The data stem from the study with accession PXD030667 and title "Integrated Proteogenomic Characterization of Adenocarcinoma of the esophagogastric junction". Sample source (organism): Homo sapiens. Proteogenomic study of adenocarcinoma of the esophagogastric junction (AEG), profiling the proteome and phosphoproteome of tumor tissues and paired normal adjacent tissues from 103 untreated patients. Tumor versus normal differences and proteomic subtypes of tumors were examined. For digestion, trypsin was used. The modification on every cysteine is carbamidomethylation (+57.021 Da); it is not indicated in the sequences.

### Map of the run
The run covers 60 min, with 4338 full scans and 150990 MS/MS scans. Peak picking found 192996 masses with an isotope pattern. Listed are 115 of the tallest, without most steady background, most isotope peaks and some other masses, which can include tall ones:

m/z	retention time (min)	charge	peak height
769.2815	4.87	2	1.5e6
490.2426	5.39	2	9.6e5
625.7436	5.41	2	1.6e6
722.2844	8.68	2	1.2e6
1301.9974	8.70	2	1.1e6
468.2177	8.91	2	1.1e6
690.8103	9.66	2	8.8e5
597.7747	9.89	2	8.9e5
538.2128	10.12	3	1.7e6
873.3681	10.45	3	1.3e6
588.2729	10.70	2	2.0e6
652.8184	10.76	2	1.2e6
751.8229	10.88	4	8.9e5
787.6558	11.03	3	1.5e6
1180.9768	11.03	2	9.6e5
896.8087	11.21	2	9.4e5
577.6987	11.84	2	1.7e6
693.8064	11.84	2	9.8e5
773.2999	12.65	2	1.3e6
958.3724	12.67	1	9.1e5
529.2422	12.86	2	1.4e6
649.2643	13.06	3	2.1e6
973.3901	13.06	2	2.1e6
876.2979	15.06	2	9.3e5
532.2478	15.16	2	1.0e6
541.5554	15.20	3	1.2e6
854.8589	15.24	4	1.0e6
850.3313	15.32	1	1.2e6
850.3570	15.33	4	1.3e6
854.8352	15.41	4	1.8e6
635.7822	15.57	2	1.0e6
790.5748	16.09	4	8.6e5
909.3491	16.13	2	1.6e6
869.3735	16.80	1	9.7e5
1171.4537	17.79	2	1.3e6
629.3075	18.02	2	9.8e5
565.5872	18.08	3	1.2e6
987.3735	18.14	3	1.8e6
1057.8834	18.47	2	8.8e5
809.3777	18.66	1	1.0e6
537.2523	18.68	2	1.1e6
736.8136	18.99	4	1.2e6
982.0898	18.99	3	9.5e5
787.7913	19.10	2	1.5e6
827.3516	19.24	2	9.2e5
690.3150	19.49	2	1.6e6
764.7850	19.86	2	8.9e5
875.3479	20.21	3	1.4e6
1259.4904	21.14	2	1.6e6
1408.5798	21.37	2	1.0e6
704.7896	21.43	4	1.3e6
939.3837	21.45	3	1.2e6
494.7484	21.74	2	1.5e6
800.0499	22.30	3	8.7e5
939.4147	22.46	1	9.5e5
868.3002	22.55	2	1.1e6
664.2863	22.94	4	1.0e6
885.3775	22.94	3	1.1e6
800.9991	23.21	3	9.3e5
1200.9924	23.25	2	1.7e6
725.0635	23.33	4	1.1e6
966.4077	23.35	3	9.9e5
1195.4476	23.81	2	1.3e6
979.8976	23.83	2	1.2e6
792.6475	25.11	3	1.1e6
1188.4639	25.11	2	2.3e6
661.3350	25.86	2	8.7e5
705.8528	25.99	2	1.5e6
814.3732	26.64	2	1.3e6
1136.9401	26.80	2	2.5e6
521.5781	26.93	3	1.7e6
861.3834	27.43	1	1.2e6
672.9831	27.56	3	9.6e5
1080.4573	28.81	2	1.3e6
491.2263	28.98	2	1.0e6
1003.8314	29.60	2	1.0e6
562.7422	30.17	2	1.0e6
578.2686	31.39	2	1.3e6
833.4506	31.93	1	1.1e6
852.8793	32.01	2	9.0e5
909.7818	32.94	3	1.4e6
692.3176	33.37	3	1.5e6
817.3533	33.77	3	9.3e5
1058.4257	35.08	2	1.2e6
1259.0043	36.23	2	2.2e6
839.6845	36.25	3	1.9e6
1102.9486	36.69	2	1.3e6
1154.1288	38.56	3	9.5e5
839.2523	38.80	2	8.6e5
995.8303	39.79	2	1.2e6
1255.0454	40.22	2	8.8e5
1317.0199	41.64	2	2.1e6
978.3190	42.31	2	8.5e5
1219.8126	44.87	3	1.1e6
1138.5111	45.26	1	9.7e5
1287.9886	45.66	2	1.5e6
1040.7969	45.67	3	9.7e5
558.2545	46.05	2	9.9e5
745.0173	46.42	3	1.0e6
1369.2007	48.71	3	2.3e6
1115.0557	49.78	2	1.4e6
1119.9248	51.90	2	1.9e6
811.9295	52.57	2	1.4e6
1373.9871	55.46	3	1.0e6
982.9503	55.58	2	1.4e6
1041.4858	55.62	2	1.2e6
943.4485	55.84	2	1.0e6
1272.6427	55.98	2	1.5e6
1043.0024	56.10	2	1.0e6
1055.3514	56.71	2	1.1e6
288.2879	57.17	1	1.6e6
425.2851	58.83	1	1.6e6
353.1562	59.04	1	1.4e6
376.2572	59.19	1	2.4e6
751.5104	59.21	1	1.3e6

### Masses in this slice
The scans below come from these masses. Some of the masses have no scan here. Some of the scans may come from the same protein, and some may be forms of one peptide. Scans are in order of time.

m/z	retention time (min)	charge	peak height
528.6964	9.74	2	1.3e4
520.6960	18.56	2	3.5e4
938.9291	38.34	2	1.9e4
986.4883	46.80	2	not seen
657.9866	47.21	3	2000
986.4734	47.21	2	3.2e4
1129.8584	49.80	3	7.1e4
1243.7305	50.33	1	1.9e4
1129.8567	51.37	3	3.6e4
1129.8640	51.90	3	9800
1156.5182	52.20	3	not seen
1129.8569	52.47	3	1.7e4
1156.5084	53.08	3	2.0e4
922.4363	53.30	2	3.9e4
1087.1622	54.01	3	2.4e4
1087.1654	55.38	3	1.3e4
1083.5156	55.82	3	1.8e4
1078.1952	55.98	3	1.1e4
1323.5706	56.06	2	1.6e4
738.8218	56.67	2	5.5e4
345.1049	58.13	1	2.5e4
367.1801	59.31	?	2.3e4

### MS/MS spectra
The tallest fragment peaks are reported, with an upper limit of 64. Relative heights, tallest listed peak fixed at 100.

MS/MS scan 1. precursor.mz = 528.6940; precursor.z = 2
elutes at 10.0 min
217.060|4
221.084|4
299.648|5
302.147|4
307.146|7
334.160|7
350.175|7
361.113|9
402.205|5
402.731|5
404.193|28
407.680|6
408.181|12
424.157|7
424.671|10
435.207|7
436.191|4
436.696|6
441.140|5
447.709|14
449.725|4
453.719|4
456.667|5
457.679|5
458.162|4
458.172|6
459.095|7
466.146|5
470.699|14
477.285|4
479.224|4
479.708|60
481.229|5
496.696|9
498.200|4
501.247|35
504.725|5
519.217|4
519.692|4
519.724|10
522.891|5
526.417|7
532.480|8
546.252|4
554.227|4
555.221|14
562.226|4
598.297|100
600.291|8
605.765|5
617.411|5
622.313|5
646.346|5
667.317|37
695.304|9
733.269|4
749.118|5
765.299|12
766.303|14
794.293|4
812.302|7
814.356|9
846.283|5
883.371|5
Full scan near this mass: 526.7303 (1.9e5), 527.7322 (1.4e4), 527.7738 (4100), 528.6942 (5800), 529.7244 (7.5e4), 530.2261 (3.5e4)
Peak labels:
| m/z | ion |
|---|---|
| 307.15 | y2 |
| 334.16 | y6-H3PO4++ |
| 361.11 | b4-H3PO4 |
| 404.19 | y3 |
| 407.68 | y7-H3PO4++ |
| 424.67 | y7-CH4SO++ |
| 436.19 | y8-H3PO4++ |
| 456.67 | y7++ |
| 458.17 | b5-H3PO4 |
| 459.10 | b4 |
| 479.71 | p-H3PO4++ |
| 496.70 | p-CH4SO++ |
| 501.25 | y4 |
| 519.69 | p-H2O++ |
| 555.22 | b6-H3PO4 |
| 598.30 | y5 |
| 667.32 | y6-H3PO4 |
| 765.30 | y6 |
| 812.30 | b8-H3PO4 |
| 814.36 | y7-H3PO4 |
| 846.28 | b8-CH4SO |
Top hit: SGM(+15.99)S(+79.97)PPPCK
How sure: 99%

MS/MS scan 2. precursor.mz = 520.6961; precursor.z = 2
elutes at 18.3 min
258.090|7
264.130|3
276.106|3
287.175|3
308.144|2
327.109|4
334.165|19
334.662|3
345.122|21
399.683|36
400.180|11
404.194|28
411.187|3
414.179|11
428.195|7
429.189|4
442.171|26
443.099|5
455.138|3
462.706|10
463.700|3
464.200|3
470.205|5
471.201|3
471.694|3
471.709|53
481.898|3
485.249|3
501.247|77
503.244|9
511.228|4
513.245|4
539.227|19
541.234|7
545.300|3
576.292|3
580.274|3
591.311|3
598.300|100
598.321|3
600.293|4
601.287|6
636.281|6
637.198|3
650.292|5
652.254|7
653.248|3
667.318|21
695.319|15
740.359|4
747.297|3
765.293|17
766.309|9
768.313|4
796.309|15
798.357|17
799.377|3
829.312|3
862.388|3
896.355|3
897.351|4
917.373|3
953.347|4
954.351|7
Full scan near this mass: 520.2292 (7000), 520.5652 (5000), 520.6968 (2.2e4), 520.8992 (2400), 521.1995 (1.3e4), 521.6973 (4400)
Against scan 1, this peptide measures about 16.00 Da lighter. Shared peaks include that scan's y3, y4, y5 and y6. Moved by the same mass: that scan's b4 to 443.10.
Peak labels:
| m/z | ion |
|---|---|
| 258.09 | b3-H2O |
| 276.11 | b3 |
| 334.17 | y6-H3PO4++ |
| 345.12 | b4-H3PO4 |
| 399.68 | y7-H3PO4++ |
| 404.19 | y3 |
| 428.20 | y8-H3PO4++ |
| 442.17 | b5-H3PO4 |
| 443.10 | b4 |
| 471.71 | p-H3PO4++ |
| 501.25 | y4 |
| 539.23 | b6-H3PO4 |
| 598.30 | y5 |
| 636.28 | b7-H3PO4 |
| 637.20 | b6 |
| 667.32 | y6-H3PO4 |
| 747.30 | y6-H2O |
| 765.29 | y6 |
| 796.31 | b8-H3PO4 |
| 798.36 | y7-H3PO4 |
| 896.36 | y7 |
| 953.35 | y8 |
Top hit: SGMS(+79.97)PPPCK
How sure: 99%

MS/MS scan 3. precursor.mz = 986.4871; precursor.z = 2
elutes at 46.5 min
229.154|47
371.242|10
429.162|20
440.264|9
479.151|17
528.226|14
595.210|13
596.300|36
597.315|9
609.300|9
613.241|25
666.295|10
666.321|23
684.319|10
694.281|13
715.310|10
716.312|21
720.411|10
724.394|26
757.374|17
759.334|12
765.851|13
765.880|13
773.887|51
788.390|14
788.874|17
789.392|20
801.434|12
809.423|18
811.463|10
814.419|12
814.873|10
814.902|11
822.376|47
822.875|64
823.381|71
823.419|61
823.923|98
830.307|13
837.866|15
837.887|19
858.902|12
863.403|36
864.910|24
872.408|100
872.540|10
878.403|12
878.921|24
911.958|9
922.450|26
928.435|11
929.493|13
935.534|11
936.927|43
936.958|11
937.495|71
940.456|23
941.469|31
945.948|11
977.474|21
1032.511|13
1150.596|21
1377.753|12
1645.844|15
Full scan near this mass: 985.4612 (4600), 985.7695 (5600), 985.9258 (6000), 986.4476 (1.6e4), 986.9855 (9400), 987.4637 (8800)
Peak labels:
| m/z | ion |
|---|---|
| 229.15 | y2 |
| 429.16 | internal PDTD |
| 528.23 | internal PDTDV |
| 595.21 | b5 |
| 596.30 | b6-H3PO4 |
| 613.24 | internal PSPDTD |
| 694.28 | b6 |
| 724.39 | b7-H3PO4 |
| 773.89 | b15-H3PO4++ |
| 822.38 | b7 |
| 822.88 | b15++ |
| 823.38 | b15++ isotope |
| 823.42 | b16-H3PO4++ |
| 823.92 | b16-H3PO4++ isotope |
| 863.40 | b16-H2O++ |
| 872.41 | b16++ |
| 937.50 | p-H3PO4++ |
| 940.46 | y9 |
| 977.47 | p-H2O++ |
| 1032.51 | b9 |
| 1150.60 | y11 |
| 1377.75 | y13 |
| 1645.84 | b16-H3PO4 |
Top hit: KS(+79.97)PSDVKPLPSPDTDVPL
How sure: 60%
Alternative assignments: KSPS(+79.97)DVKPLPSPDTDVPL [30%]

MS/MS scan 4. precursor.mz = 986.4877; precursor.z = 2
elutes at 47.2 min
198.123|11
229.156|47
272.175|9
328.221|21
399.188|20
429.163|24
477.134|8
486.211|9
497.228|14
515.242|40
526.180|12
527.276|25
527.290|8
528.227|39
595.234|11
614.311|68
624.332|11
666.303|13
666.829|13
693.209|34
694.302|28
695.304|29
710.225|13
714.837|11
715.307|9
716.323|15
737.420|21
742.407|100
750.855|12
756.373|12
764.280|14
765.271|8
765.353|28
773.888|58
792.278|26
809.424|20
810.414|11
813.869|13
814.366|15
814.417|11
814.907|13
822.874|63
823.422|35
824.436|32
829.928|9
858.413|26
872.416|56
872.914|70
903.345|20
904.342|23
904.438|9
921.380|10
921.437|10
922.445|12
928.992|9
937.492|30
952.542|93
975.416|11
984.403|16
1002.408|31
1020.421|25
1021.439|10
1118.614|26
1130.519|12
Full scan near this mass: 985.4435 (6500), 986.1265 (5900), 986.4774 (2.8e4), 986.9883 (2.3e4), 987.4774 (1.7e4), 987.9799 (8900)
Peak labels:
| m/z | ion |
|---|---|
| 198.12 | b2-H2O |
| 229.16 | y2 |
| 328.22 | y3 |
| 399.19 | internal PSDV |
| 429.16 | internal PDTD |
| 477.13 | internal PS(+79.97)PD |
| 497.23 | b5-H2O |
| 515.24 | b5 |
| 527.28 | internal PSDVK |
| 528.23 | internal PDTDV |
| 614.31 | b6 |
| 624.33 | internal PSDVKP |
| 693.21 | internal PS(+79.97)PDTD |
| 714.84 | b13++ |
| 742.41 | b7 |
| 756.37 | y7 |
| 765.35 | b14++ |
| 773.89 | b15-H3PO4++ |
| 813.87 | b15-H2O++ |
| 814.37 | b15-NH3++ |
| 822.87 | b15++ |
| 823.42 | b16-H3PO4++ |
| 829.93 | y16-H3PO4++ |
| 872.42 | b16++ |
| 872.91 | b16++ isotope |
| 922.45 | y17++ |
| 937.49 | p-H3PO4++ |
| 952.54 | b9 |
| 1002.41 | y9-H2O |
| 1020.42 | y9 |
| 1118.61 | b11-H3PO4 |
Top hit: KSPSDVKPLPS(+79.97)PDTDVPL
How sure: 99%

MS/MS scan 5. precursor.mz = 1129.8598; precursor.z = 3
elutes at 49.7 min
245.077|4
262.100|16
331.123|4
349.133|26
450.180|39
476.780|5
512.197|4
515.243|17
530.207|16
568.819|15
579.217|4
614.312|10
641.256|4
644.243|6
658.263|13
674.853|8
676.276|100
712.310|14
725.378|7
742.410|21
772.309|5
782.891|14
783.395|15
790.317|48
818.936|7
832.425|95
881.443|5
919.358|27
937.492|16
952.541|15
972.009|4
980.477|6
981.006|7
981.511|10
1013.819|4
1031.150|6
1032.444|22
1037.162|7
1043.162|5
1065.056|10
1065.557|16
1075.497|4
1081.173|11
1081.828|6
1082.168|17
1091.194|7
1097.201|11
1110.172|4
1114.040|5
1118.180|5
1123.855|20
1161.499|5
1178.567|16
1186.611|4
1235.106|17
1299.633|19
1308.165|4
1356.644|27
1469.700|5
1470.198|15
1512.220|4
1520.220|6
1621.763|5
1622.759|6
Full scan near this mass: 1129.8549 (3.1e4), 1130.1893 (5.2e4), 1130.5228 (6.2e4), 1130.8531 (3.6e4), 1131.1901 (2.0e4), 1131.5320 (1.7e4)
Compared with scan 4, this peptide measures about 1415.60 Da heavier. Shared peaks include scan 4's b5, b6, b7 and b9.
Peak labels:
| m/z | ion |
|---|---|
| 245.08 | y2-NH3 |
| 262.10 | y2 |
| 331.12 | y3-H2O |
| 349.13 | y3 |
| 450.18 | y4 |
| 476.78 | b9++ |
| 515.24 | b5 |
| 530.21 | internal PETSD |
| 568.82 | b11++ |
| 579.22 | y5 |
| 614.31 | b6 |
| 658.26 | y6-H2O |
| 674.85 | b13++ |
| 676.28 | y6 |
| 725.38 | b14++ |
| 742.41 | b7 |
| 772.31 | y7-H2O |
| 782.89 | b15++ |
| 783.40 | b15++ isotope |
| 790.32 | y7 |
| 832.43 | b16++ |
| 919.36 | y8 |
| 937.49 | b18++ |
| 952.54 | b9 |
| 972.01 | b19-H3PO4++ |
| 1032.44 | y9 |
| 1065.06 | b21-H3PO4++ |
| 1065.56 | b21-H3PO4++ isotope |
| 1097.20 | p-H3PO4+++ |
| 1114.04 | b21++ |
| 1123.86 | p-H2O+++ |
| 1178.57 | b22++ |
| 1235.11 | b23++ |
| 1299.63 | b24++ |
| 1356.64 | b25++ |
| 1469.70 | b27++ |
| 1470.20 | b27++ isotope |
| 1520.22 | b28++ |
Top hit: KSPSDVKPLPSPDTDVPLS(+79.97)SVEIENPETSDQ
How sure: 55%
Alternative assignments: KSPSDVKPLPSPDTDVPLSS(+79.97)VEIENPETSDQ [45%]

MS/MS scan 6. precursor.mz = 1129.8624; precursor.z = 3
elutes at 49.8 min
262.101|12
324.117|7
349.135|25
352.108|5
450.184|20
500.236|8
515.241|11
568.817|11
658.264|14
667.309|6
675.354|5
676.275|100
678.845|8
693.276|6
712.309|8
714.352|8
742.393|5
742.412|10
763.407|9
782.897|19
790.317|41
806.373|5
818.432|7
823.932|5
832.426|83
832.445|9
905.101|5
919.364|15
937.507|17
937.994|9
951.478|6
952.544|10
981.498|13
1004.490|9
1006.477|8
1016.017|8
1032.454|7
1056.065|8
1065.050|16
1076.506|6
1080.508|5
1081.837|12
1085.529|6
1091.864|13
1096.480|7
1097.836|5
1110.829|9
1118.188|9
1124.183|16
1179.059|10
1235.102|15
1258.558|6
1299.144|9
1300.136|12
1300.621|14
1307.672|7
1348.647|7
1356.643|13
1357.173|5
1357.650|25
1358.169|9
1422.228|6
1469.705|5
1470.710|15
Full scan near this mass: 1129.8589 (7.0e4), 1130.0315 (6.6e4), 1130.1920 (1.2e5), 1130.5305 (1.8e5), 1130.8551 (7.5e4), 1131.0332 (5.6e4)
Compared with scan 4, the neutral mass is about 1415.60 Da heavier. Recurring here: scan 4's b5, b7 and b9.
Peak labels:
| m/z | ion |
|---|---|
| 262.10 | y2 |
| 349.14 | y3 |
| 450.18 | y4 |
| 515.24 | b5 |
| 568.82 | b11++ |
| 658.26 | y6-H2O |
| 676.28 | y6 |
| 742.41 | b7 |
| 782.90 | b15++ |
| 790.32 | y7 |
| 823.93 | b16-NH3++ |
| 832.43 | b16++ |
| 919.36 | y8 |
| 937.51 | b18++ |
| 952.54 | b9 |
| 1032.45 | y9 |
| 1065.05 | b21-H3PO4++ |
| 1124.18 | p-NH3+++ |
| 1235.10 | b23++ |
| 1307.67 | b25-H3PO4++ |
| 1356.64 | b25++ |
| 1469.71 | b27++ |
Top hit: KSPSDVKPLPSPDTDVPLSS(+79.97)VEIENPETSDQ
How sure: 50%
Alternative assignments: KSPSDVKPLPSPDTDVPLS(+79.97)SVEIENPETSDQ [50%]

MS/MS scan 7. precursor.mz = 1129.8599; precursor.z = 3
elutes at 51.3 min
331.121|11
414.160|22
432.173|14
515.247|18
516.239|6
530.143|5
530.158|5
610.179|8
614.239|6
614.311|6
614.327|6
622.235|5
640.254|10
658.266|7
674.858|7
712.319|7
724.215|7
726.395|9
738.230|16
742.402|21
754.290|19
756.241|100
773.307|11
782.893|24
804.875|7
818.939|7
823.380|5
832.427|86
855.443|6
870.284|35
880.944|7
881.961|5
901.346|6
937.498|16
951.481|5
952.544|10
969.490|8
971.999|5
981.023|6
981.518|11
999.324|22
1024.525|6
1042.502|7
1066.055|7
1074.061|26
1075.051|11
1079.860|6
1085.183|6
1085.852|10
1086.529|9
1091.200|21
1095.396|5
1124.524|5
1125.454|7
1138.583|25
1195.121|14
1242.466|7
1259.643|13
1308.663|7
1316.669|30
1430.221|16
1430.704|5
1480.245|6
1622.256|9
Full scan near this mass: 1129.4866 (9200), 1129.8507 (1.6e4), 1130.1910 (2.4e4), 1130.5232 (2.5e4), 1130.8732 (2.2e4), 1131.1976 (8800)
Against scan 4, this peptide measures about 1415.60 Da heavier. The peaks in common include scan 4's b5, b6, b7 and b9.
Peak labels:
| m/z | ion |
|---|---|
| 331.12 | y3-H3PO4 |
| 432.17 | y4-H3PO4 |
| 515.25 | b5 |
| 530.14 | y4 |
| 614.31 | b6 |
| 658.27 | y6-H3PO4 |
| 674.86 | b13++ |
| 738.23 | y6-H2O |
| 742.40 | b7 |
| 756.24 | y6 |
| 782.89 | b15++ |
| 832.43 | b16++ |
| 870.28 | y7 |
| 880.94 | b17++ |
| 901.35 | y8-H3PO4 |
| 937.50 | b18++ |
| 952.54 | b9 |
| 972.00 | b19-H2O++ |
| 981.02 | b19++ |
| 981.52 | b19++ isotope |
| 999.32 | y8 |
| 1024.53 | b20++ |
| 1074.06 | b21++ |
| 1095.40 | y9-NH3 |
| 1138.58 | b22++ |
| 1195.12 | b23++ |
| 1259.64 | b24++ |
| 1316.67 | b25++ |
| 1480.25 | b28++ |
Top hit: KSPSDVKPLPSPDTDVPLSSVEIENPETS(+79.97)DQ
How sure: 95%

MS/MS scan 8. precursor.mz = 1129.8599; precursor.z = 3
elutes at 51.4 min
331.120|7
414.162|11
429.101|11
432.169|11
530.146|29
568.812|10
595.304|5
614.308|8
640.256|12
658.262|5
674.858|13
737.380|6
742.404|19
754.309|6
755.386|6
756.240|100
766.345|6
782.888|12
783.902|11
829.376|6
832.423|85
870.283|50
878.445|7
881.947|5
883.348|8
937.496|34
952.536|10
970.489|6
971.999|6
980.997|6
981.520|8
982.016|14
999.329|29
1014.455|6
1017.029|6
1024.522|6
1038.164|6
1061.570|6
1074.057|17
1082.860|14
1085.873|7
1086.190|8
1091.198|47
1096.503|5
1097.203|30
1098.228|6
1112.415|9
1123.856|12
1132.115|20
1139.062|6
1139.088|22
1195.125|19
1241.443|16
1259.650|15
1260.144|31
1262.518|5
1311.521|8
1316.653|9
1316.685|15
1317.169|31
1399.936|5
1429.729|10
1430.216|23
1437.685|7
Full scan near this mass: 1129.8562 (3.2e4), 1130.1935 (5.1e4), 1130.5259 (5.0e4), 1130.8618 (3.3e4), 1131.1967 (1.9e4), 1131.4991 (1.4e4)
Same precursor as scan 7 and at about the same time. Recurring here: scan 7's b21++, b23++, b24++, b25++, y4, y6, y7 and y8.
Peak labels:
| m/z | ion |
|---|---|
| 331.12 | y3-H3PO4 |
| 429.10 | y3 |
| 432.17 | y4-H3PO4 |
| 530.15 | y4 |
| 568.81 | b11++ |
| 614.31 | b6 |
| 658.26 | y6-H3PO4 |
| 674.86 | b13++ |
| 742.40 | b7 |
| 756.24 | y6 |
| 782.89 | b15++ |
| 832.42 | b16++ |
| 870.28 | y7 |
| 937.50 | b18++ |
| 952.54 | b9 |
| 972.00 | b19-H2O++ |
| 981.00 | b19++ |
| 999.33 | y8 |
| 1014.46 | y9-H3PO4 |
| 1024.52 | b20++ |
| 1074.06 | b21++ |
| 1097.20 | p-H3PO4+++ |
| 1112.42 | y9 |
| 1123.86 | p-H2O+++ |
| 1195.13 | b23++ |
| 1241.44 | y10 |
| 1259.65 | b24++ |
| 1260.14 | b24++ isotope |
| 1316.69 | b25++ |
| 1429.73 | b27++ |
Top hit: KSPSDVKPLPSPDTDVPLSSVEIENPETS(+79.97)DQ
How sure: 90%
Alternative assignments: KSPSDVKPLPSPDTDVPLSSVEIENPET(+79.97)SDQ [10%]

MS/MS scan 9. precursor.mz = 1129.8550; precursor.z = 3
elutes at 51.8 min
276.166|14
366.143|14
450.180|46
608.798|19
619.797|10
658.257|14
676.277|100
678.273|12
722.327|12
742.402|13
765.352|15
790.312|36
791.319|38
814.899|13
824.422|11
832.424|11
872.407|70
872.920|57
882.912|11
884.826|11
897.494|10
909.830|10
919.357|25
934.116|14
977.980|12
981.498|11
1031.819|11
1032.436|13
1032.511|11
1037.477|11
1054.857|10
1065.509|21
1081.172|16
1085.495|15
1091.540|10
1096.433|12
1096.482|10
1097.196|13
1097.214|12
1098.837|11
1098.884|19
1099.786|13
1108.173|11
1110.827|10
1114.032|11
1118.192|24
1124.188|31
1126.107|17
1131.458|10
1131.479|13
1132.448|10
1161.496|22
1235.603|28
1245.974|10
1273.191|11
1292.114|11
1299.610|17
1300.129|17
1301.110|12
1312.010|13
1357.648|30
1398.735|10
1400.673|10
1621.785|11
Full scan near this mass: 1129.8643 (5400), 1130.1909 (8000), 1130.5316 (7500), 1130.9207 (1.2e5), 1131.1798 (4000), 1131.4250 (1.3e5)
Peak labels:
| m/z | ion |
|---|---|
| 450.18 | y4 |
| 658.26 | y6-H2O |
| 676.28 | y6 |
| 742.40 | b7 |
| 790.31 | y7 |
| 832.42 | b16++ |
| 919.36 | y8 |
| 1032.44 | y9 |
| 1097.20 | p-H3PO4+++ |
| 1114.03 | b21++ |
| 1124.19 | p-NH3+++ |
| 1161.50 | y10 |
| 1299.61 | b24++ |
Top hit: KSPSDVKPLPSPDTDVPLS(+79.97)SVEIENPETSDQ
How sure: 30%
Alternative assignments: KSPSDVKPLPS(+79.97)PDTDVPLSSVEIENPETSDQ [25%]; KSPSDVKPLPSPDTDVPLSS(+79.97)VEIENPETSDQ [20%]; KS(+79.97)PSDVKPLPSPDTDVPLSSVEIENPETSDQ [5%]

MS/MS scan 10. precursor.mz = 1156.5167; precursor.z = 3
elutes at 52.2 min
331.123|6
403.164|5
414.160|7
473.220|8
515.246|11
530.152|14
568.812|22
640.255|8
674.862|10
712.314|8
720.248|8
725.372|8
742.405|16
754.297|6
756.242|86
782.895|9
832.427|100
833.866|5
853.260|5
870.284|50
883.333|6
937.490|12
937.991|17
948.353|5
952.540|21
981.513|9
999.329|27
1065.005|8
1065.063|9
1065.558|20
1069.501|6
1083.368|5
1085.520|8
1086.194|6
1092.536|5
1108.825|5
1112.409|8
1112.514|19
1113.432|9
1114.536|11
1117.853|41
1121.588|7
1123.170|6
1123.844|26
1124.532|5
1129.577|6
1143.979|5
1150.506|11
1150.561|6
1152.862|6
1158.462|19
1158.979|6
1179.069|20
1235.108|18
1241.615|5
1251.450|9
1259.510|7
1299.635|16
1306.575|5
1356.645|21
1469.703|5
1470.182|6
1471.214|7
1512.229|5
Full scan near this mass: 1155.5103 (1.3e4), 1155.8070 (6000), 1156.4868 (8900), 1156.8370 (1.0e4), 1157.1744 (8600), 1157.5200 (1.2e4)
Peak labels:
| m/z | ion |
|---|---|
| 331.12 | y3-H3PO4 |
| 515.25 | b5 |
| 530.15 | y4 |
| 568.81 | b11++ |
| 674.86 | b13++ |
| 725.37 | b14++ |
| 742.41 | b7 |
| 756.24 | y6 |
| 782.90 | b15++ |
| 832.43 | b16++ |
| 853.26 | y7-NH3 |
| 870.28 | y7 |
| 937.49 | b18++ |
| 937.99 | b18++ isotope |
| 952.54 | b9 |
| 999.33 | y8 |
| 1065.06 | b21-H3PO4++ |
| 1065.56 | b21-H3PO4++ isotope |
| 1112.41 | y9 |
| 1123.84 | p-H3PO4+++ |
| 1129.58 | b22-H3PO4++ |
| 1150.51 | p-H2O+++ |
| 1235.11 | b23++ |
| 1299.64 | b24++ |
| 1356.65 | b25++ |
| 1469.70 | b27++ |
| 1471.21 | b28-H3PO4++ |
Top hit: KSPSDVKPLPSPDTDVPLSS(+79.97)VEIENPETS(+79.97)DQ
How sure: 45%
Alternative assignments: KSPSDVKPLPSPDTDVPLS(+79.97)SVEIENPETS(+79.97)DQ [40%]; KSPSDVKPLPSPDTDVPLSS(+79.97)VEIENPET(+79.97)SDQ [5%]; KSPSDVKPLPSPDTDVPLS(+79.97)SVEIENPET(+79.97)SDQ [5%]

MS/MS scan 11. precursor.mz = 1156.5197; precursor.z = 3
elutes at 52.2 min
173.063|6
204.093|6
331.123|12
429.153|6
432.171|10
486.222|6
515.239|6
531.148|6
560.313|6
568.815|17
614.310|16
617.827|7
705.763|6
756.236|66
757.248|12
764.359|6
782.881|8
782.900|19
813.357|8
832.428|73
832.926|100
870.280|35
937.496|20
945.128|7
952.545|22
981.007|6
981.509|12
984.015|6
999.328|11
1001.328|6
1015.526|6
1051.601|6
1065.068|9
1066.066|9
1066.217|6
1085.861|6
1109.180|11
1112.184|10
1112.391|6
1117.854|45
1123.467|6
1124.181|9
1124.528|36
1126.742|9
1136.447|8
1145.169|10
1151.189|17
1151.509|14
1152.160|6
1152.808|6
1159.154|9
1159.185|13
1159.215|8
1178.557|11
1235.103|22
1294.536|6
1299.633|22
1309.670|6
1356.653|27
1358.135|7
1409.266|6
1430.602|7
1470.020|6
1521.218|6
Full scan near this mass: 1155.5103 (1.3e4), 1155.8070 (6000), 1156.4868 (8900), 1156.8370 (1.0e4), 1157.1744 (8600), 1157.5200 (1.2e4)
Compared with scan 7, this peptide measures about 79.98 Da heavier. Shared peaks include scan 7's b9, b15++, b16++, b18++, b19++, y6, y7 and y8. Shifted by that mass, divided by the ion's charge: scan 7's b22++ to 1178.56, b23++ to 1235.10, b24++ to 1299.63, b25++ to 1356.65.
Peak labels:
| m/z | ion |
|---|---|
| 331.12 | y3-H3PO4 |
| 432.17 | y4-H3PO4 |
| 515.24 | b5 |
| 560.31 | b11-NH3++ |
| 568.82 | b11++ |
| 614.31 | b6 |
| 756.24 | y6 |
| 782.90 | b15++ |
| 832.43 | b16++ |
| 832.93 | b16++ isotope |
| 870.28 | y7 |
| 937.50 | b18++ |
| 952.55 | b9 |
| 981.01 | b19++ |
| 981.51 | b19++ isotope |
| 999.33 | y8 |
| 1015.53 | b20-H3PO4++ |
| 1065.07 | b21-H3PO4++ |
| 1112.39 | y9 |
| 1178.56 | b22++ |
| 1235.10 | b23++ |
| 1299.63 | b24++ |
| 1356.65 | b25++ |
Top hit: KSPSDVKPLPSPDTDVPLSS(+79.97)VEIENPETS(+79.97)DQ
How sure: 75%
Alternative assignments: KSPSDVKPLPSPDTDVPLS(+79.97)SVEIENPETS(+79.97)DQ [15%]; KSPSDVKPLPSPDTDVPLSS(+79.97)VEIENPET(+79.97)SDQ [10%]

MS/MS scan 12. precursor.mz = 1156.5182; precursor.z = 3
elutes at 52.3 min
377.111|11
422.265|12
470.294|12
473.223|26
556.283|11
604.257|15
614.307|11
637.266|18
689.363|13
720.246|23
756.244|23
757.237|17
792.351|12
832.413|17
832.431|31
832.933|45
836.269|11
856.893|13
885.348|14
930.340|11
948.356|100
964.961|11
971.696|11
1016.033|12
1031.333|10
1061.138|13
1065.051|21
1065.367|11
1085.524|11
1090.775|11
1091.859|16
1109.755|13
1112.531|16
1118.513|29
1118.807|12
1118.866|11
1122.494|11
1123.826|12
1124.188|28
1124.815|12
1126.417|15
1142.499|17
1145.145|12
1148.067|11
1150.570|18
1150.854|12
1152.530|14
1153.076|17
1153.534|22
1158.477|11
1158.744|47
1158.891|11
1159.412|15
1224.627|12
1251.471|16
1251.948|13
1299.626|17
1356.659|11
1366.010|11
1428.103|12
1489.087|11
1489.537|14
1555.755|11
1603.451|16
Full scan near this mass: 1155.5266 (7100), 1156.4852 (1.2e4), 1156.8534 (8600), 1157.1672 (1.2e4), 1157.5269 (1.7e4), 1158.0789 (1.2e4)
Peak labels:
| m/z | ion |
|---|---|
| 614.31 | b6 |
| 756.24 | y6 |
| 832.43 | b16++ |
| 832.93 | b16++ isotope |
| 1065.05 | b21-H3PO4++ |
| 1150.85 | p-NH3+++ |
| 1299.63 | b24++ |
| 1356.66 | b25++ |
| 1489.54 | y12-H2O |
Top hit: KSPSDVKPLPSPDTDVPLSS(+79.97)VEIENPETS(+79.97)DQ
How sure: 20%
Alternative assignments: KSPSDVKPLPSPDTDVPLS(+79.97)SVEIENPETS(+79.97)DQ [20%]; KSPSDVKPLPSPDTDVPLSS(+79.97)VEIENPET(+79.97)SDQ [5%]; KSPSDVKPLPSPDTDVPLS(+79.97)SVEIENPET(+79.97)SDQ [5%]

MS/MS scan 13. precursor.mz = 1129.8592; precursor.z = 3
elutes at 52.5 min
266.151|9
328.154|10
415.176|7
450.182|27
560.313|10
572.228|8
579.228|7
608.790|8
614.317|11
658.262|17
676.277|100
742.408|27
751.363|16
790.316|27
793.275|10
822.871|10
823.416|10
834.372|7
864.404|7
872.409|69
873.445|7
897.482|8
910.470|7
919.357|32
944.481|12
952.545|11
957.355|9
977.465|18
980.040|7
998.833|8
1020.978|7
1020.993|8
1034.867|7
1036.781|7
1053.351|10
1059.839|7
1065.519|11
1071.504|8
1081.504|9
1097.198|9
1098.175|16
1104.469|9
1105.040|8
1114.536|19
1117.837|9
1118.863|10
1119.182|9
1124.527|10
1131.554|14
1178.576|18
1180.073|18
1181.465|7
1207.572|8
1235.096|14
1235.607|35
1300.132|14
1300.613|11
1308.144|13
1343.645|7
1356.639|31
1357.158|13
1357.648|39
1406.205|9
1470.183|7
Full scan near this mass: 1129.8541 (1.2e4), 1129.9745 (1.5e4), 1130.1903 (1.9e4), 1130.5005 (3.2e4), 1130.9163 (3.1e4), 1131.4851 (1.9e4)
The same precursor as scan 7. A modification may sit on another residue here, which would move the fragments between the two sites. Shared peaks include scan 7's b6, b7 and b9.
Peak labels:
| m/z | ion |
|---|---|
| 450.18 | y4 |
| 579.23 | y5 |
| 608.79 | b11++ |
| 614.32 | b6 |
| 658.26 | y6-H2O |
| 676.28 | y6 |
| 742.41 | b7 |
| 790.32 | y7 |
| 822.87 | b15++ |
| 823.42 | b16-H3PO4++ |
| 872.41 | b16++ |
| 919.36 | y8 |
| 952.55 | b9 |
| 977.47 | b18++ |
| 1020.99 | b19++ |
| 1097.20 | p-H3PO4+++ |
| 1105.04 | b21-H2O++ |
| 1178.58 | b22++ |
| 1235.10 | b23++ |
| 1235.61 | b23++ isotope |
| 1356.64 | b25++ |
Top hit: KSPSDVKPLPS(+79.97)PDTDVPLSSVEIENPETSDQ
How sure: 80%
Alternative assignments: KSPSDVKPLPSPDT(+79.97)DVPLSSVEIENPETSDQ [5%]

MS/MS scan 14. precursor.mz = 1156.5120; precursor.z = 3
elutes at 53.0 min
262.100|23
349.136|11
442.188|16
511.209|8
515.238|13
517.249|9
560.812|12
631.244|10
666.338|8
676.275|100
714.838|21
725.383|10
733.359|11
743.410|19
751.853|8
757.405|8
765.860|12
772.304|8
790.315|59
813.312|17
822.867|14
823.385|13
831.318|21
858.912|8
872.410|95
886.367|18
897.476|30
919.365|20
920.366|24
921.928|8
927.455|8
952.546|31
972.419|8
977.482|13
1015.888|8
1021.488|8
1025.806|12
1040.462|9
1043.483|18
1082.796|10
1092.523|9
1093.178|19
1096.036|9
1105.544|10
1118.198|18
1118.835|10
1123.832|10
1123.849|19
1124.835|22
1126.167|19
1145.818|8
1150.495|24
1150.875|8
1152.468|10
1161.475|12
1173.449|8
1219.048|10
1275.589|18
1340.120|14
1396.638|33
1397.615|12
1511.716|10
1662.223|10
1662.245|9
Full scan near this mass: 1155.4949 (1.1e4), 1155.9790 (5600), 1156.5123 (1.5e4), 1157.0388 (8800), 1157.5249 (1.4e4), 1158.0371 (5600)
Peak labels:
| m/z | ion |
|---|---|
| 262.10 | y2 |
| 349.14 | y3 |
| 442.19 | internal NPET |
| 515.24 | b5 |
| 676.28 | y6 |
| 714.84 | b13++ |
| 725.38 | b7-NH3 |
| 772.30 | y7-H2O |
| 790.32 | y7 |
| 822.87 | b15++ |
| 872.41 | b16++ |
| 919.37 | y8 |
| 952.55 | b9 |
| 977.48 | b18++ |
| 1123.85 | p-H3PO4+++ |
| 1150.50 | p-H2O+++ |
| 1161.48 | y10 |
| 1396.64 | b25++ |
| 1511.72 | b14-H2O |
Top hit: KSPSDVKPLPS(+79.97)PDTDVPLS(+79.97)SVEIENPETSDQ
How sure: 50%
Alternative assignments: KSPSDVKPLPS(+79.97)PDTDVPLSS(+79.97)VEIENPETSDQ [40%]

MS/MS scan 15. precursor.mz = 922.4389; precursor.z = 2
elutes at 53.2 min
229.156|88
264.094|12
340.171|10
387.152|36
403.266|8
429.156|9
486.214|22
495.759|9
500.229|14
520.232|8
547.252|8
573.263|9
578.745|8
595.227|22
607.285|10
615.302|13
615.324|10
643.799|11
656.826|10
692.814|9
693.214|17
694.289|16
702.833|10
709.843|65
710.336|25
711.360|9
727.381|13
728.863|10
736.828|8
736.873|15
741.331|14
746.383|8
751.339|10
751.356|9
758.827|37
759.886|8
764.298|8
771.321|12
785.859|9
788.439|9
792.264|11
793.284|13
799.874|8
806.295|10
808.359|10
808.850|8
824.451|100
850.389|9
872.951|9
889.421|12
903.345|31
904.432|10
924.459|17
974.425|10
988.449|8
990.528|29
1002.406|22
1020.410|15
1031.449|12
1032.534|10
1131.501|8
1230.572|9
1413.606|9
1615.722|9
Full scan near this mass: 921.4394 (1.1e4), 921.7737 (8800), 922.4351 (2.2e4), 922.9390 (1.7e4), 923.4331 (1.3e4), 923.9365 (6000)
Compared with scan 4, the neutral mass is about 128.10 Da lighter. Shared peaks include that scan's y2 and y9. Moved by the same mass, divided by the ion's charge: scan 4's b5 to 387.15 (b4 here), b6 to 486.21 (b5 here), b9 to 824.45 (b8 here), b15++ to 758.83 (b14++ here), b16++ to 808.36 (b15++ here).
Peak labels:
| m/z | ion |
|---|---|
| 229.16 | y2 |
| 387.15 | b4 |
| 429.16 | internal PDTD |
| 486.21 | b5 |
| 495.76 | b10-H3PO4++ |
| 692.81 | b13-NH3++ |
| 693.21 | internal PS(+79.97)PDTD |
| 709.84 | b14-H3PO4++ |
| 711.36 | b7 |
| 758.83 | b14++ |
| 808.36 | b15++ |
| 824.45 | b8 |
| 990.53 | b10-H3PO4 |
| 1002.41 | y9-H2O |
| 1020.41 | y9 |
| 1230.57 | y11 |
| 1615.72 | b15 |
Top hit: SPSDVKPLPS(+79.97)PDTDVPL
How sure: 95%

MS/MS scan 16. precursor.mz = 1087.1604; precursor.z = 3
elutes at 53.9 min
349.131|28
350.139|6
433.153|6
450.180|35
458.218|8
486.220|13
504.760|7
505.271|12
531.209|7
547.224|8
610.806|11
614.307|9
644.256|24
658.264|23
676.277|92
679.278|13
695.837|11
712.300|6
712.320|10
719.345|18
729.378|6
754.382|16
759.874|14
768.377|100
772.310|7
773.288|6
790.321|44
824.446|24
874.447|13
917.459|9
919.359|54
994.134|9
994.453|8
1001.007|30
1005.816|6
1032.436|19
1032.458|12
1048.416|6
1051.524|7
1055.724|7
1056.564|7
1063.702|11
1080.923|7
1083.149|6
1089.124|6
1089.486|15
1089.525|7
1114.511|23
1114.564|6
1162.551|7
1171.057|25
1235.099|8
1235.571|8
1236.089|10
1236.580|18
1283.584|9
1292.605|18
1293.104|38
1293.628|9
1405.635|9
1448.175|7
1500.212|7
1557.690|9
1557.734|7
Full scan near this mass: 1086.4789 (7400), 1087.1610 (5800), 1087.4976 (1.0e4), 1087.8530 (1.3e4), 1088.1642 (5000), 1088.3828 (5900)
Peak labels:
| m/z | ion |
|---|---|
| 349.13 | y3 |
| 433.15 | y4-NH3 |
| 450.18 | y4 |
| 458.22 | a5 |
| 486.22 | b5 |
| 504.76 | b10++ |
| 610.81 | b12++ |
| 614.31 | b6 |
| 658.26 | y6-H2O |
| 676.28 | y6 |
| 759.87 | b15-NH3++ |
| 768.38 | b15++ |
| 772.31 | y7-H2O |
| 773.29 | y7-NH3 |
| 790.32 | y7 |
| 824.45 | b8 |
| 919.36 | y8 |
| 1001.01 | b20-H3PO4++ |
| 1032.46 | y9 |
| 1114.51 | b21++ |
| 1162.55 | b22-NH3++ |
| 1171.06 | b22++ |
| 1235.57 | b23++ |
| 1283.58 | b24-H2O++ |
| 1292.61 | b24++ |
| 1293.10 | b24++ isotope |
| 1405.64 | b26++ |
Top hit: SPSDVKPLPSPDTDVPLSS(+79.97)VEIENPETSDQ
How sure: 45%
Alternative assignments: SPSDVKPLPSPDTDVPLS(+79.97)SVEIENPETSDQ [35%]; SPSDVKPLPS(+79.97)PDTDVPLSSVEIENPETSDQ [5%]

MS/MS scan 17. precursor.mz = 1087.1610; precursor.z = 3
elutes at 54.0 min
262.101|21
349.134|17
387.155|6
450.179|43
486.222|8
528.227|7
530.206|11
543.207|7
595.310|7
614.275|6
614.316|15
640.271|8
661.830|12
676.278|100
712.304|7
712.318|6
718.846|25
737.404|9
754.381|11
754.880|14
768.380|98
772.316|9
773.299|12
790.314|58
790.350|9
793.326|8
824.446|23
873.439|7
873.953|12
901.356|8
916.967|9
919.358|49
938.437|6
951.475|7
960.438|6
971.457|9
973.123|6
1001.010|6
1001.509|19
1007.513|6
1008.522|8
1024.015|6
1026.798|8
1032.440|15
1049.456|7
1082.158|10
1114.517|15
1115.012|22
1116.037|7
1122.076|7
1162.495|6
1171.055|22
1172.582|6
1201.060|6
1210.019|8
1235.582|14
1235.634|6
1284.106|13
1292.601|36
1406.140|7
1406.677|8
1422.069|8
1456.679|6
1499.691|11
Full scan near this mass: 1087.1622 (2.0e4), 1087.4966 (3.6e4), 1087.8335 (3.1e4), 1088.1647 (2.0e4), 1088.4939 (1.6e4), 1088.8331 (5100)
Against scan 7, the neutral mass is about 128.10 Da lighter. Moved by the same mass, divided by the ion's charge: scan 7's b5 to 387.16 (b4 here), b6 to 486.22 (b5 here), b7 to 614.32 (b6 here), b9 to 824.45 (b8 here), b15++ to 718.85 (b14++ here).
Peak labels:
| m/z | ion |
|---|---|
| 262.10 | y2 |
| 349.13 | y3 |
| 387.16 | b4 |
| 450.18 | y4 |
| 486.22 | b5 |
| 528.23 | internal PDTDV |
| 530.21 | internal PETSD |
| 614.32 | b6 |
| 676.28 | y6 |
| 718.85 | b14++ |
| 768.38 | b15++ |
| 772.32 | y7-H2O |
| 773.30 | y7-NH3 |
| 790.31 | y7 |
| 824.45 | b8 |
| 873.44 | b17++ |
| 901.36 | y8-H2O |
| 916.97 | b18++ |
| 919.36 | y8 |
| 951.48 | b19-H3PO4++ |
| 1001.01 | b20-H3PO4++ |
| 1008.52 | b10 |
| 1032.44 | y9 |
| 1114.52 | b21++ |
| 1115.01 | b21++ isotope |
| 1122.08 | b22-H3PO4++ |
| 1171.06 | b22++ |
| 1235.58 | b23++ |
| 1284.11 | b24-NH3++ |
| 1292.60 | b24++ |
| 1499.69 | b28++ |
Top hit: SPSDVKPLPSPDTDVPLSS(+79.97)VEIENPETSDQ
How sure: 70%
Alternative assignments: SPSDVKPLPSPDTDVPLS(+79.97)SVEIENPETSDQ [25%]

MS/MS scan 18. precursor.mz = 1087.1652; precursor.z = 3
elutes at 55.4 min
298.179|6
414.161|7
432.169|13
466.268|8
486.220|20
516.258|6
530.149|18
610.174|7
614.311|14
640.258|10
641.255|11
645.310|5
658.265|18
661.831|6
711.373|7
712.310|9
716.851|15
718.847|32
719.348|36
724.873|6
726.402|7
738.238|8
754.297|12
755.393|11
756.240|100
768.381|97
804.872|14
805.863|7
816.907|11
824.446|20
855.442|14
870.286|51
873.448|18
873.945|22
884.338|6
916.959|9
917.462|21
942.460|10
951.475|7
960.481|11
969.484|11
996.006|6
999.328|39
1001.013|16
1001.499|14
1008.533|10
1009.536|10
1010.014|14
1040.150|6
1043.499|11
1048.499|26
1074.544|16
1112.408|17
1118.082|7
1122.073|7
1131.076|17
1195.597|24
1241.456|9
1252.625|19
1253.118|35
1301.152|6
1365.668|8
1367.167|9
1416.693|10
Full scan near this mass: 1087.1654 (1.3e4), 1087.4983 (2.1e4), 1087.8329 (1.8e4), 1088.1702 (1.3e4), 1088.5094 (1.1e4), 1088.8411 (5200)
Against scan 7, the neutral mass is about 128.08 Da lighter. Shared peaks include scan 7's y4, y6, y7 and y8. Moved by the same mass, divided by the ion's charge: that scan's b6 to 486.22 (b5 here), b7 to 614.31 (b6 here), b9 to 824.45 (b8 here), b15++ to 718.85 (b14++ here), b16++ to 768.38 (b15++ here).
Peak labels:
| m/z | ion |
|---|---|
| 432.17 | y4-H3PO4 |
| 486.22 | b5 |
| 530.15 | y4 |
| 610.17 | internal PETS(+79.97)D |
| 614.31 | b6 |
| 658.27 | y6-H3PO4 |
| 711.37 | b7 |
| 718.85 | b14++ |
| 719.35 | b14++ isotope |
| 738.24 | y6-H2O |
| 756.24 | y6 |
| 768.38 | b15++ |
| 816.91 | b16++ |
| 824.45 | b8 |
| 870.29 | y7 |
| 873.45 | b17++ |
| 873.95 | b17++ isotope |
| 916.96 | b18++ |
| 951.48 | b19-H2O++ |
| 960.48 | b19++ |
| 999.33 | y8 |
| 1001.01 | b20-H2O++ |
| 1001.50 | b20-NH3++ |
| 1008.53 | b10 |
| 1009.54 | b10 isotope |
| 1010.01 | b20++ |
| 1074.54 | b21++ |
| 1112.41 | y9 |
| 1122.07 | b22-H2O++ |
| 1131.08 | b22++ |
| 1195.60 | b23++ |
| 1241.46 | y10 |
| 1252.63 | b24++ |
| 1253.12 | b24++ isotope |
| 1301.15 | b25++ |
| 1365.67 | b26++ |
Top hit: SPSDVKPLPSPDTDVPLSSVEIENPETS(+79.97)DQ
How sure: 65%
Alternative assignments: SPSDVKPLPSPDTDVPLSSVEIENPET(+79.97)SDQ [35%]

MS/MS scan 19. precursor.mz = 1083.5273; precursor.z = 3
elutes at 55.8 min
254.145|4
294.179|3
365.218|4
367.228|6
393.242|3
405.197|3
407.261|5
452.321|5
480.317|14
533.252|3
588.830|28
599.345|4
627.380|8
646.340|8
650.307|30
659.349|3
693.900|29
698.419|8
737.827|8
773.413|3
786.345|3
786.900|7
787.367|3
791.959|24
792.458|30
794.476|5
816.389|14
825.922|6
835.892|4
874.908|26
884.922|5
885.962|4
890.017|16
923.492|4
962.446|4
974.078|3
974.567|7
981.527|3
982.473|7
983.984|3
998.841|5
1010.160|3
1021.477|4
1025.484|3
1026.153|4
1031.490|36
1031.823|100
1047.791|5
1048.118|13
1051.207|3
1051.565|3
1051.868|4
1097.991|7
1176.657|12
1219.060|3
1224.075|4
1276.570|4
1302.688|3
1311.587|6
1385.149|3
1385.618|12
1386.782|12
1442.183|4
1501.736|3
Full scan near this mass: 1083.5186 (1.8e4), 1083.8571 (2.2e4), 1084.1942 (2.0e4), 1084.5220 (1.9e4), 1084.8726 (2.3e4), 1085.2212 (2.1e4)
Peak labels:
| m/z | ion |
|---|---|
| 254.15 | b3 |
| 367.23 | b4 |
| 405.20 | y3 |
| 452.32 | a5 |
| 480.32 | b5 |
| 533.25 | y4 |
| 627.38 | b6 |
| 646.34 | y5 |
| 698.42 | b7 |
| 825.92 | y15-H3PO4++ |
| 874.91 | y15++ |
| 982.47 | y17++ |
| 1031.49 | y18-NH3++ |
| 1311.59 | y23++ |
| 1385.15 | y24++ |
Top hit: GVPIIFADELDDSKPPPSSS(+79.97)M(+15.99)PLILQEEK
How sure: 45%
Alternative assignments: GVPIIFADELDDSKPPPSS(+79.97)SM(+15.99)PLILQEEK [25%]; GVPIIFADELDDSKPPPS(+79.97)SSM(+15.99)PLILQEEK [15%]

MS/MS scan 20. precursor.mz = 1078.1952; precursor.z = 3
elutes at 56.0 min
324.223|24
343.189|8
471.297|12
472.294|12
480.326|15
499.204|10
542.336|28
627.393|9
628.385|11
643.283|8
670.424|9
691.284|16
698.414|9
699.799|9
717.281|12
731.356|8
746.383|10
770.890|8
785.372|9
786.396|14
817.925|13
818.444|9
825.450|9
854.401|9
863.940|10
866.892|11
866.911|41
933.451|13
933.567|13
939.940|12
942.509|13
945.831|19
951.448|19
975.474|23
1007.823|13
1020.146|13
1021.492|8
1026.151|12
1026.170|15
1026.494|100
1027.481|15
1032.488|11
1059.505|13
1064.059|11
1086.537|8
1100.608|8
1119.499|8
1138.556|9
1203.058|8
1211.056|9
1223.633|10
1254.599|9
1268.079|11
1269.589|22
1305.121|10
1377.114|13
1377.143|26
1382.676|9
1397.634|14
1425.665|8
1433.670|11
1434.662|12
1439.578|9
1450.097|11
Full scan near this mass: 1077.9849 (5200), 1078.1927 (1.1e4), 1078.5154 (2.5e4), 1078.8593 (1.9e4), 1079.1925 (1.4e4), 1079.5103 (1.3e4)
Peak labels:
| m/z | ion |
|---|---|
| 480.33 | b5 |
| 627.39 | b6 |
| 698.41 | b7 |
| 817.93 | y15-H3PO4++ |
| 866.91 | y15++ |
| 942.51 | b9 |
| 1026.17 | y27+++ |
| 1100.61 | y9 |
| 1254.60 | y23-H3PO4++ |
| 1268.08 | y22++ |
| 1377.14 | y24++ |
| 1433.67 | y25++ |
Top hit: GVPIIFADELDDSKPPPSSS(+79.97)MPLILQEEK
How sure: 40%
Alternative assignments: GVPIIFADELDDSKPPPSS(+79.97)SMPLILQEEK [25%]; GVPIIFADELDDSKPPPS(+79.97)SSMPLILQEEK [20%]

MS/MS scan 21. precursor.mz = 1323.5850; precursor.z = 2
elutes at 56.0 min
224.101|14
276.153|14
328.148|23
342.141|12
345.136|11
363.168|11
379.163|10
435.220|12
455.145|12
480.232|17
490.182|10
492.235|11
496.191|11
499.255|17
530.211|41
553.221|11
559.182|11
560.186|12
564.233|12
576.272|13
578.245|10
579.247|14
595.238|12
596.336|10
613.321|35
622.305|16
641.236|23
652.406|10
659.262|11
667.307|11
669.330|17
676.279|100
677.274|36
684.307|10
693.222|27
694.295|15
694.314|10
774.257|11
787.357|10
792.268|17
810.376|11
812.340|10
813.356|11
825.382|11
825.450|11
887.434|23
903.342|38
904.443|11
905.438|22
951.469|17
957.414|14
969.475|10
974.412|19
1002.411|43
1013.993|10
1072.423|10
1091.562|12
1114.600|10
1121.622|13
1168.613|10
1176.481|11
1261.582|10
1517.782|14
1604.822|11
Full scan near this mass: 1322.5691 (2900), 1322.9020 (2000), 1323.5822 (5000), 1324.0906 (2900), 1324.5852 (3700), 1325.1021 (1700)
Peak labels:
| m/z | ion |
|---|---|
| 659.26 | y6-NH3 |
| 676.28 | y6 |
| 903.34 | b8 |
| 904.44 | b9-H3PO4 |
| 1002.41 | b9 |
Top hit: PLPS(+79.97)PDTDVPLSSVEIENPETSDQ
How sure: 50%
Alternative assignments: PLPSPDT(+79.97)DVPLSSVEIENPETSDQ [5%]

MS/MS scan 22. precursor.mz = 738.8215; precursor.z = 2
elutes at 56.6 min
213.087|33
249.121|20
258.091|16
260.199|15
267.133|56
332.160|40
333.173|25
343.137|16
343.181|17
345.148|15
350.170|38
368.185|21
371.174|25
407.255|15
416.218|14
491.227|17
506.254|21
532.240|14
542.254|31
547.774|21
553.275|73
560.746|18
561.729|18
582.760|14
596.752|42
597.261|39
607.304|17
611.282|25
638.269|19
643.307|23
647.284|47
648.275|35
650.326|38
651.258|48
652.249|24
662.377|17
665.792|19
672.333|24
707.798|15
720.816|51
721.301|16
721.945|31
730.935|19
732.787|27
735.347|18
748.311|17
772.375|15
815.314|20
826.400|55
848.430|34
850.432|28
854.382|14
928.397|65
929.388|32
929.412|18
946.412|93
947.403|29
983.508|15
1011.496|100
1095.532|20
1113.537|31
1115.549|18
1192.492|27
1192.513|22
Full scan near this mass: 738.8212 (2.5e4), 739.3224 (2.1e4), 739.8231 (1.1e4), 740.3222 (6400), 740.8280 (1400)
Peak labels:
| m/z | ion |
|---|---|
| 249.12 | y2-H2O |
| 267.13 | y2 |
| 343.18 | a3 |
| 350.17 | y3-H2O |
| 368.19 | y3 |
| 371.17 | b3 |
| 553.28 | b5-H3PO4 |
| 651.26 | b5 |
| 748.31 | b6 |
| 826.40 | y7 |
| 848.43 | b8-H3PO4 |
| 928.40 | b8-H2O |
| 946.41 | b8 |
| 1011.50 | b9-H3PO4 |
| 1192.51 | b10-H2O |
Top hit: LPCLS(+79.97)PPTYTTF
How sure: 99%

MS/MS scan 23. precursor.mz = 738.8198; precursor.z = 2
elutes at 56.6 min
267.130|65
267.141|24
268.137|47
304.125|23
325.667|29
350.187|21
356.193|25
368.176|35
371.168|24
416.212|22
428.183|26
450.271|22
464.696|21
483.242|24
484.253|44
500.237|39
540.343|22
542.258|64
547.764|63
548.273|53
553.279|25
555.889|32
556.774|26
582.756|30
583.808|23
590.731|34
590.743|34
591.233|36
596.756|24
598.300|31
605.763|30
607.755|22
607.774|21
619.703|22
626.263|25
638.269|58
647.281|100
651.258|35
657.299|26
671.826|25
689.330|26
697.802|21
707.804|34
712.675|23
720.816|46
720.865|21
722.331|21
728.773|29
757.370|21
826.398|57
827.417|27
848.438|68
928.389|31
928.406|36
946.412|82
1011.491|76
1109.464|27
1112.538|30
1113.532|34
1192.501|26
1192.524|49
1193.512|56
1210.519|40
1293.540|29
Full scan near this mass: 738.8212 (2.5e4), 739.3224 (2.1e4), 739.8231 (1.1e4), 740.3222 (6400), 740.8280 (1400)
Same precursor as scan 22 and at about the same time. Shared peaks include scan 22's b3, b5, b8, y2, y3 and y7.
Peak labels:
| m/z | ion |
|---|---|
| 267.13 | y2 |
| 368.18 | y3 |
| 371.17 | b3 |
| 484.25 | b4 |
| 553.28 | b5-H3PO4 |
| 651.26 | b5 |
| 826.40 | y7 |
| 848.44 | b8-H3PO4 |
| 928.41 | b8-H2O |
| 946.41 | b8 |
| 1011.49 | b9-H3PO4 |
| 1109.46 | b9 |
| 1112.54 | b10-H3PO4 |
| 1192.50 | b10-H2O |
| 1210.52 | b10 |
| 1293.54 | b11-H2O |
Top hit: LPCLS(+79.97)PPTYTTF
How sure: 98%

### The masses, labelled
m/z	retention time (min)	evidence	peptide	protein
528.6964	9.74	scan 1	SGM(+15.99)S(+79.97)PPPCK	ESRP2
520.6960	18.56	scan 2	SGMS(+79.97)PPPCK	ESRP2
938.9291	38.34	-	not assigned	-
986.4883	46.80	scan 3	KS(+79.97)PSDVKPLPSPDTDVPL (site uncertain)	GYPA
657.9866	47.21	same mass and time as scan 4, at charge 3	KSPSDVKPLPS(+79.97)PDTDVPL	GYPA
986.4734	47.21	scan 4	KSPSDVKPLPS(+79.97)PDTDVPL	GYPA
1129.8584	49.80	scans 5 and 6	KSPSDVKPLPSPDTDVPLS(+79.97)SVEIENPETSDQ (site uncertain)	GYPA
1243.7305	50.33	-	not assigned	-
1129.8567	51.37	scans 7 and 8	KSPSDVKPLPSPDTDVPLSSVEIENPETS(+79.97)DQ	GYPA
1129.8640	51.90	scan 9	KSPSDVKPLPSPDTDVPLS(+79.97)SVEIENPETSDQ (site uncertain)	GYPA
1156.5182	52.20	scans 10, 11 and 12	KSPSDVKPLPSPDTDVPLSS(+79.97)VEIENPETS(+79.97)DQ (site uncertain)	GYPA
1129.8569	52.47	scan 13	KSPSDVKPLPS(+79.97)PDTDVPLSSVEIENPETSDQ (site uncertain)	GYPA
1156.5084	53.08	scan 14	KSPSDVKPLPS(+79.97)PDTDVPLS(+79.97)SVEIENPETSDQ (site uncertain)	GYPA
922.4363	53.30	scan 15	SPSDVKPLPS(+79.97)PDTDVPL	GYPA
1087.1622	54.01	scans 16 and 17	SPSDVKPLPSPDTDVPLSS(+79.97)VEIENPETSDQ (site uncertain)	GYPA
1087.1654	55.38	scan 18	SPSDVKPLPSPDTDVPLSSVEIENPETS(+79.97)DQ (site uncertain)	GYPA
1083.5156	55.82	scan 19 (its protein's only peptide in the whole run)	GVPIIFADELDDSKPPPSSS(+79.97)M(+15.99)PLILQEEK (site uncertain)	DAG1 (rests on one peptide)
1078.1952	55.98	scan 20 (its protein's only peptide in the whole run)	GVPIIFADELDDSKPPPSSS(+79.97)MPLILQEEK (site uncertain)	DAG1 (rests on one peptide)
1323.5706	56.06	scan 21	PLPS(+79.97)PDTDVPLSSVEIENPETSDQ (uncertain)	GYPA, if the peptide is right
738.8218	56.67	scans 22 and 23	LPCLS(+79.97)PPTYTTF	ESRP2
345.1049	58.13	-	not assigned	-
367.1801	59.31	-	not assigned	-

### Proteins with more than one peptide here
- Scans 1, 2, 22 and 23: 2 peptides of Epithelial splicing regulatory protein 2 (ESRP2, Q9H6T0). These scans cover residues 570-590 of its 727 residues.
- Scans 3, 4, 5, 6, 7, 8, 9, 10, 11, 13, 14, 15, 16, 17 and 18: 4 peptides of Glycophorin-A (GYPA, P02724). These scans cover residues 120-150 of its 150 residues. Scans 12 and 21 may belong here too.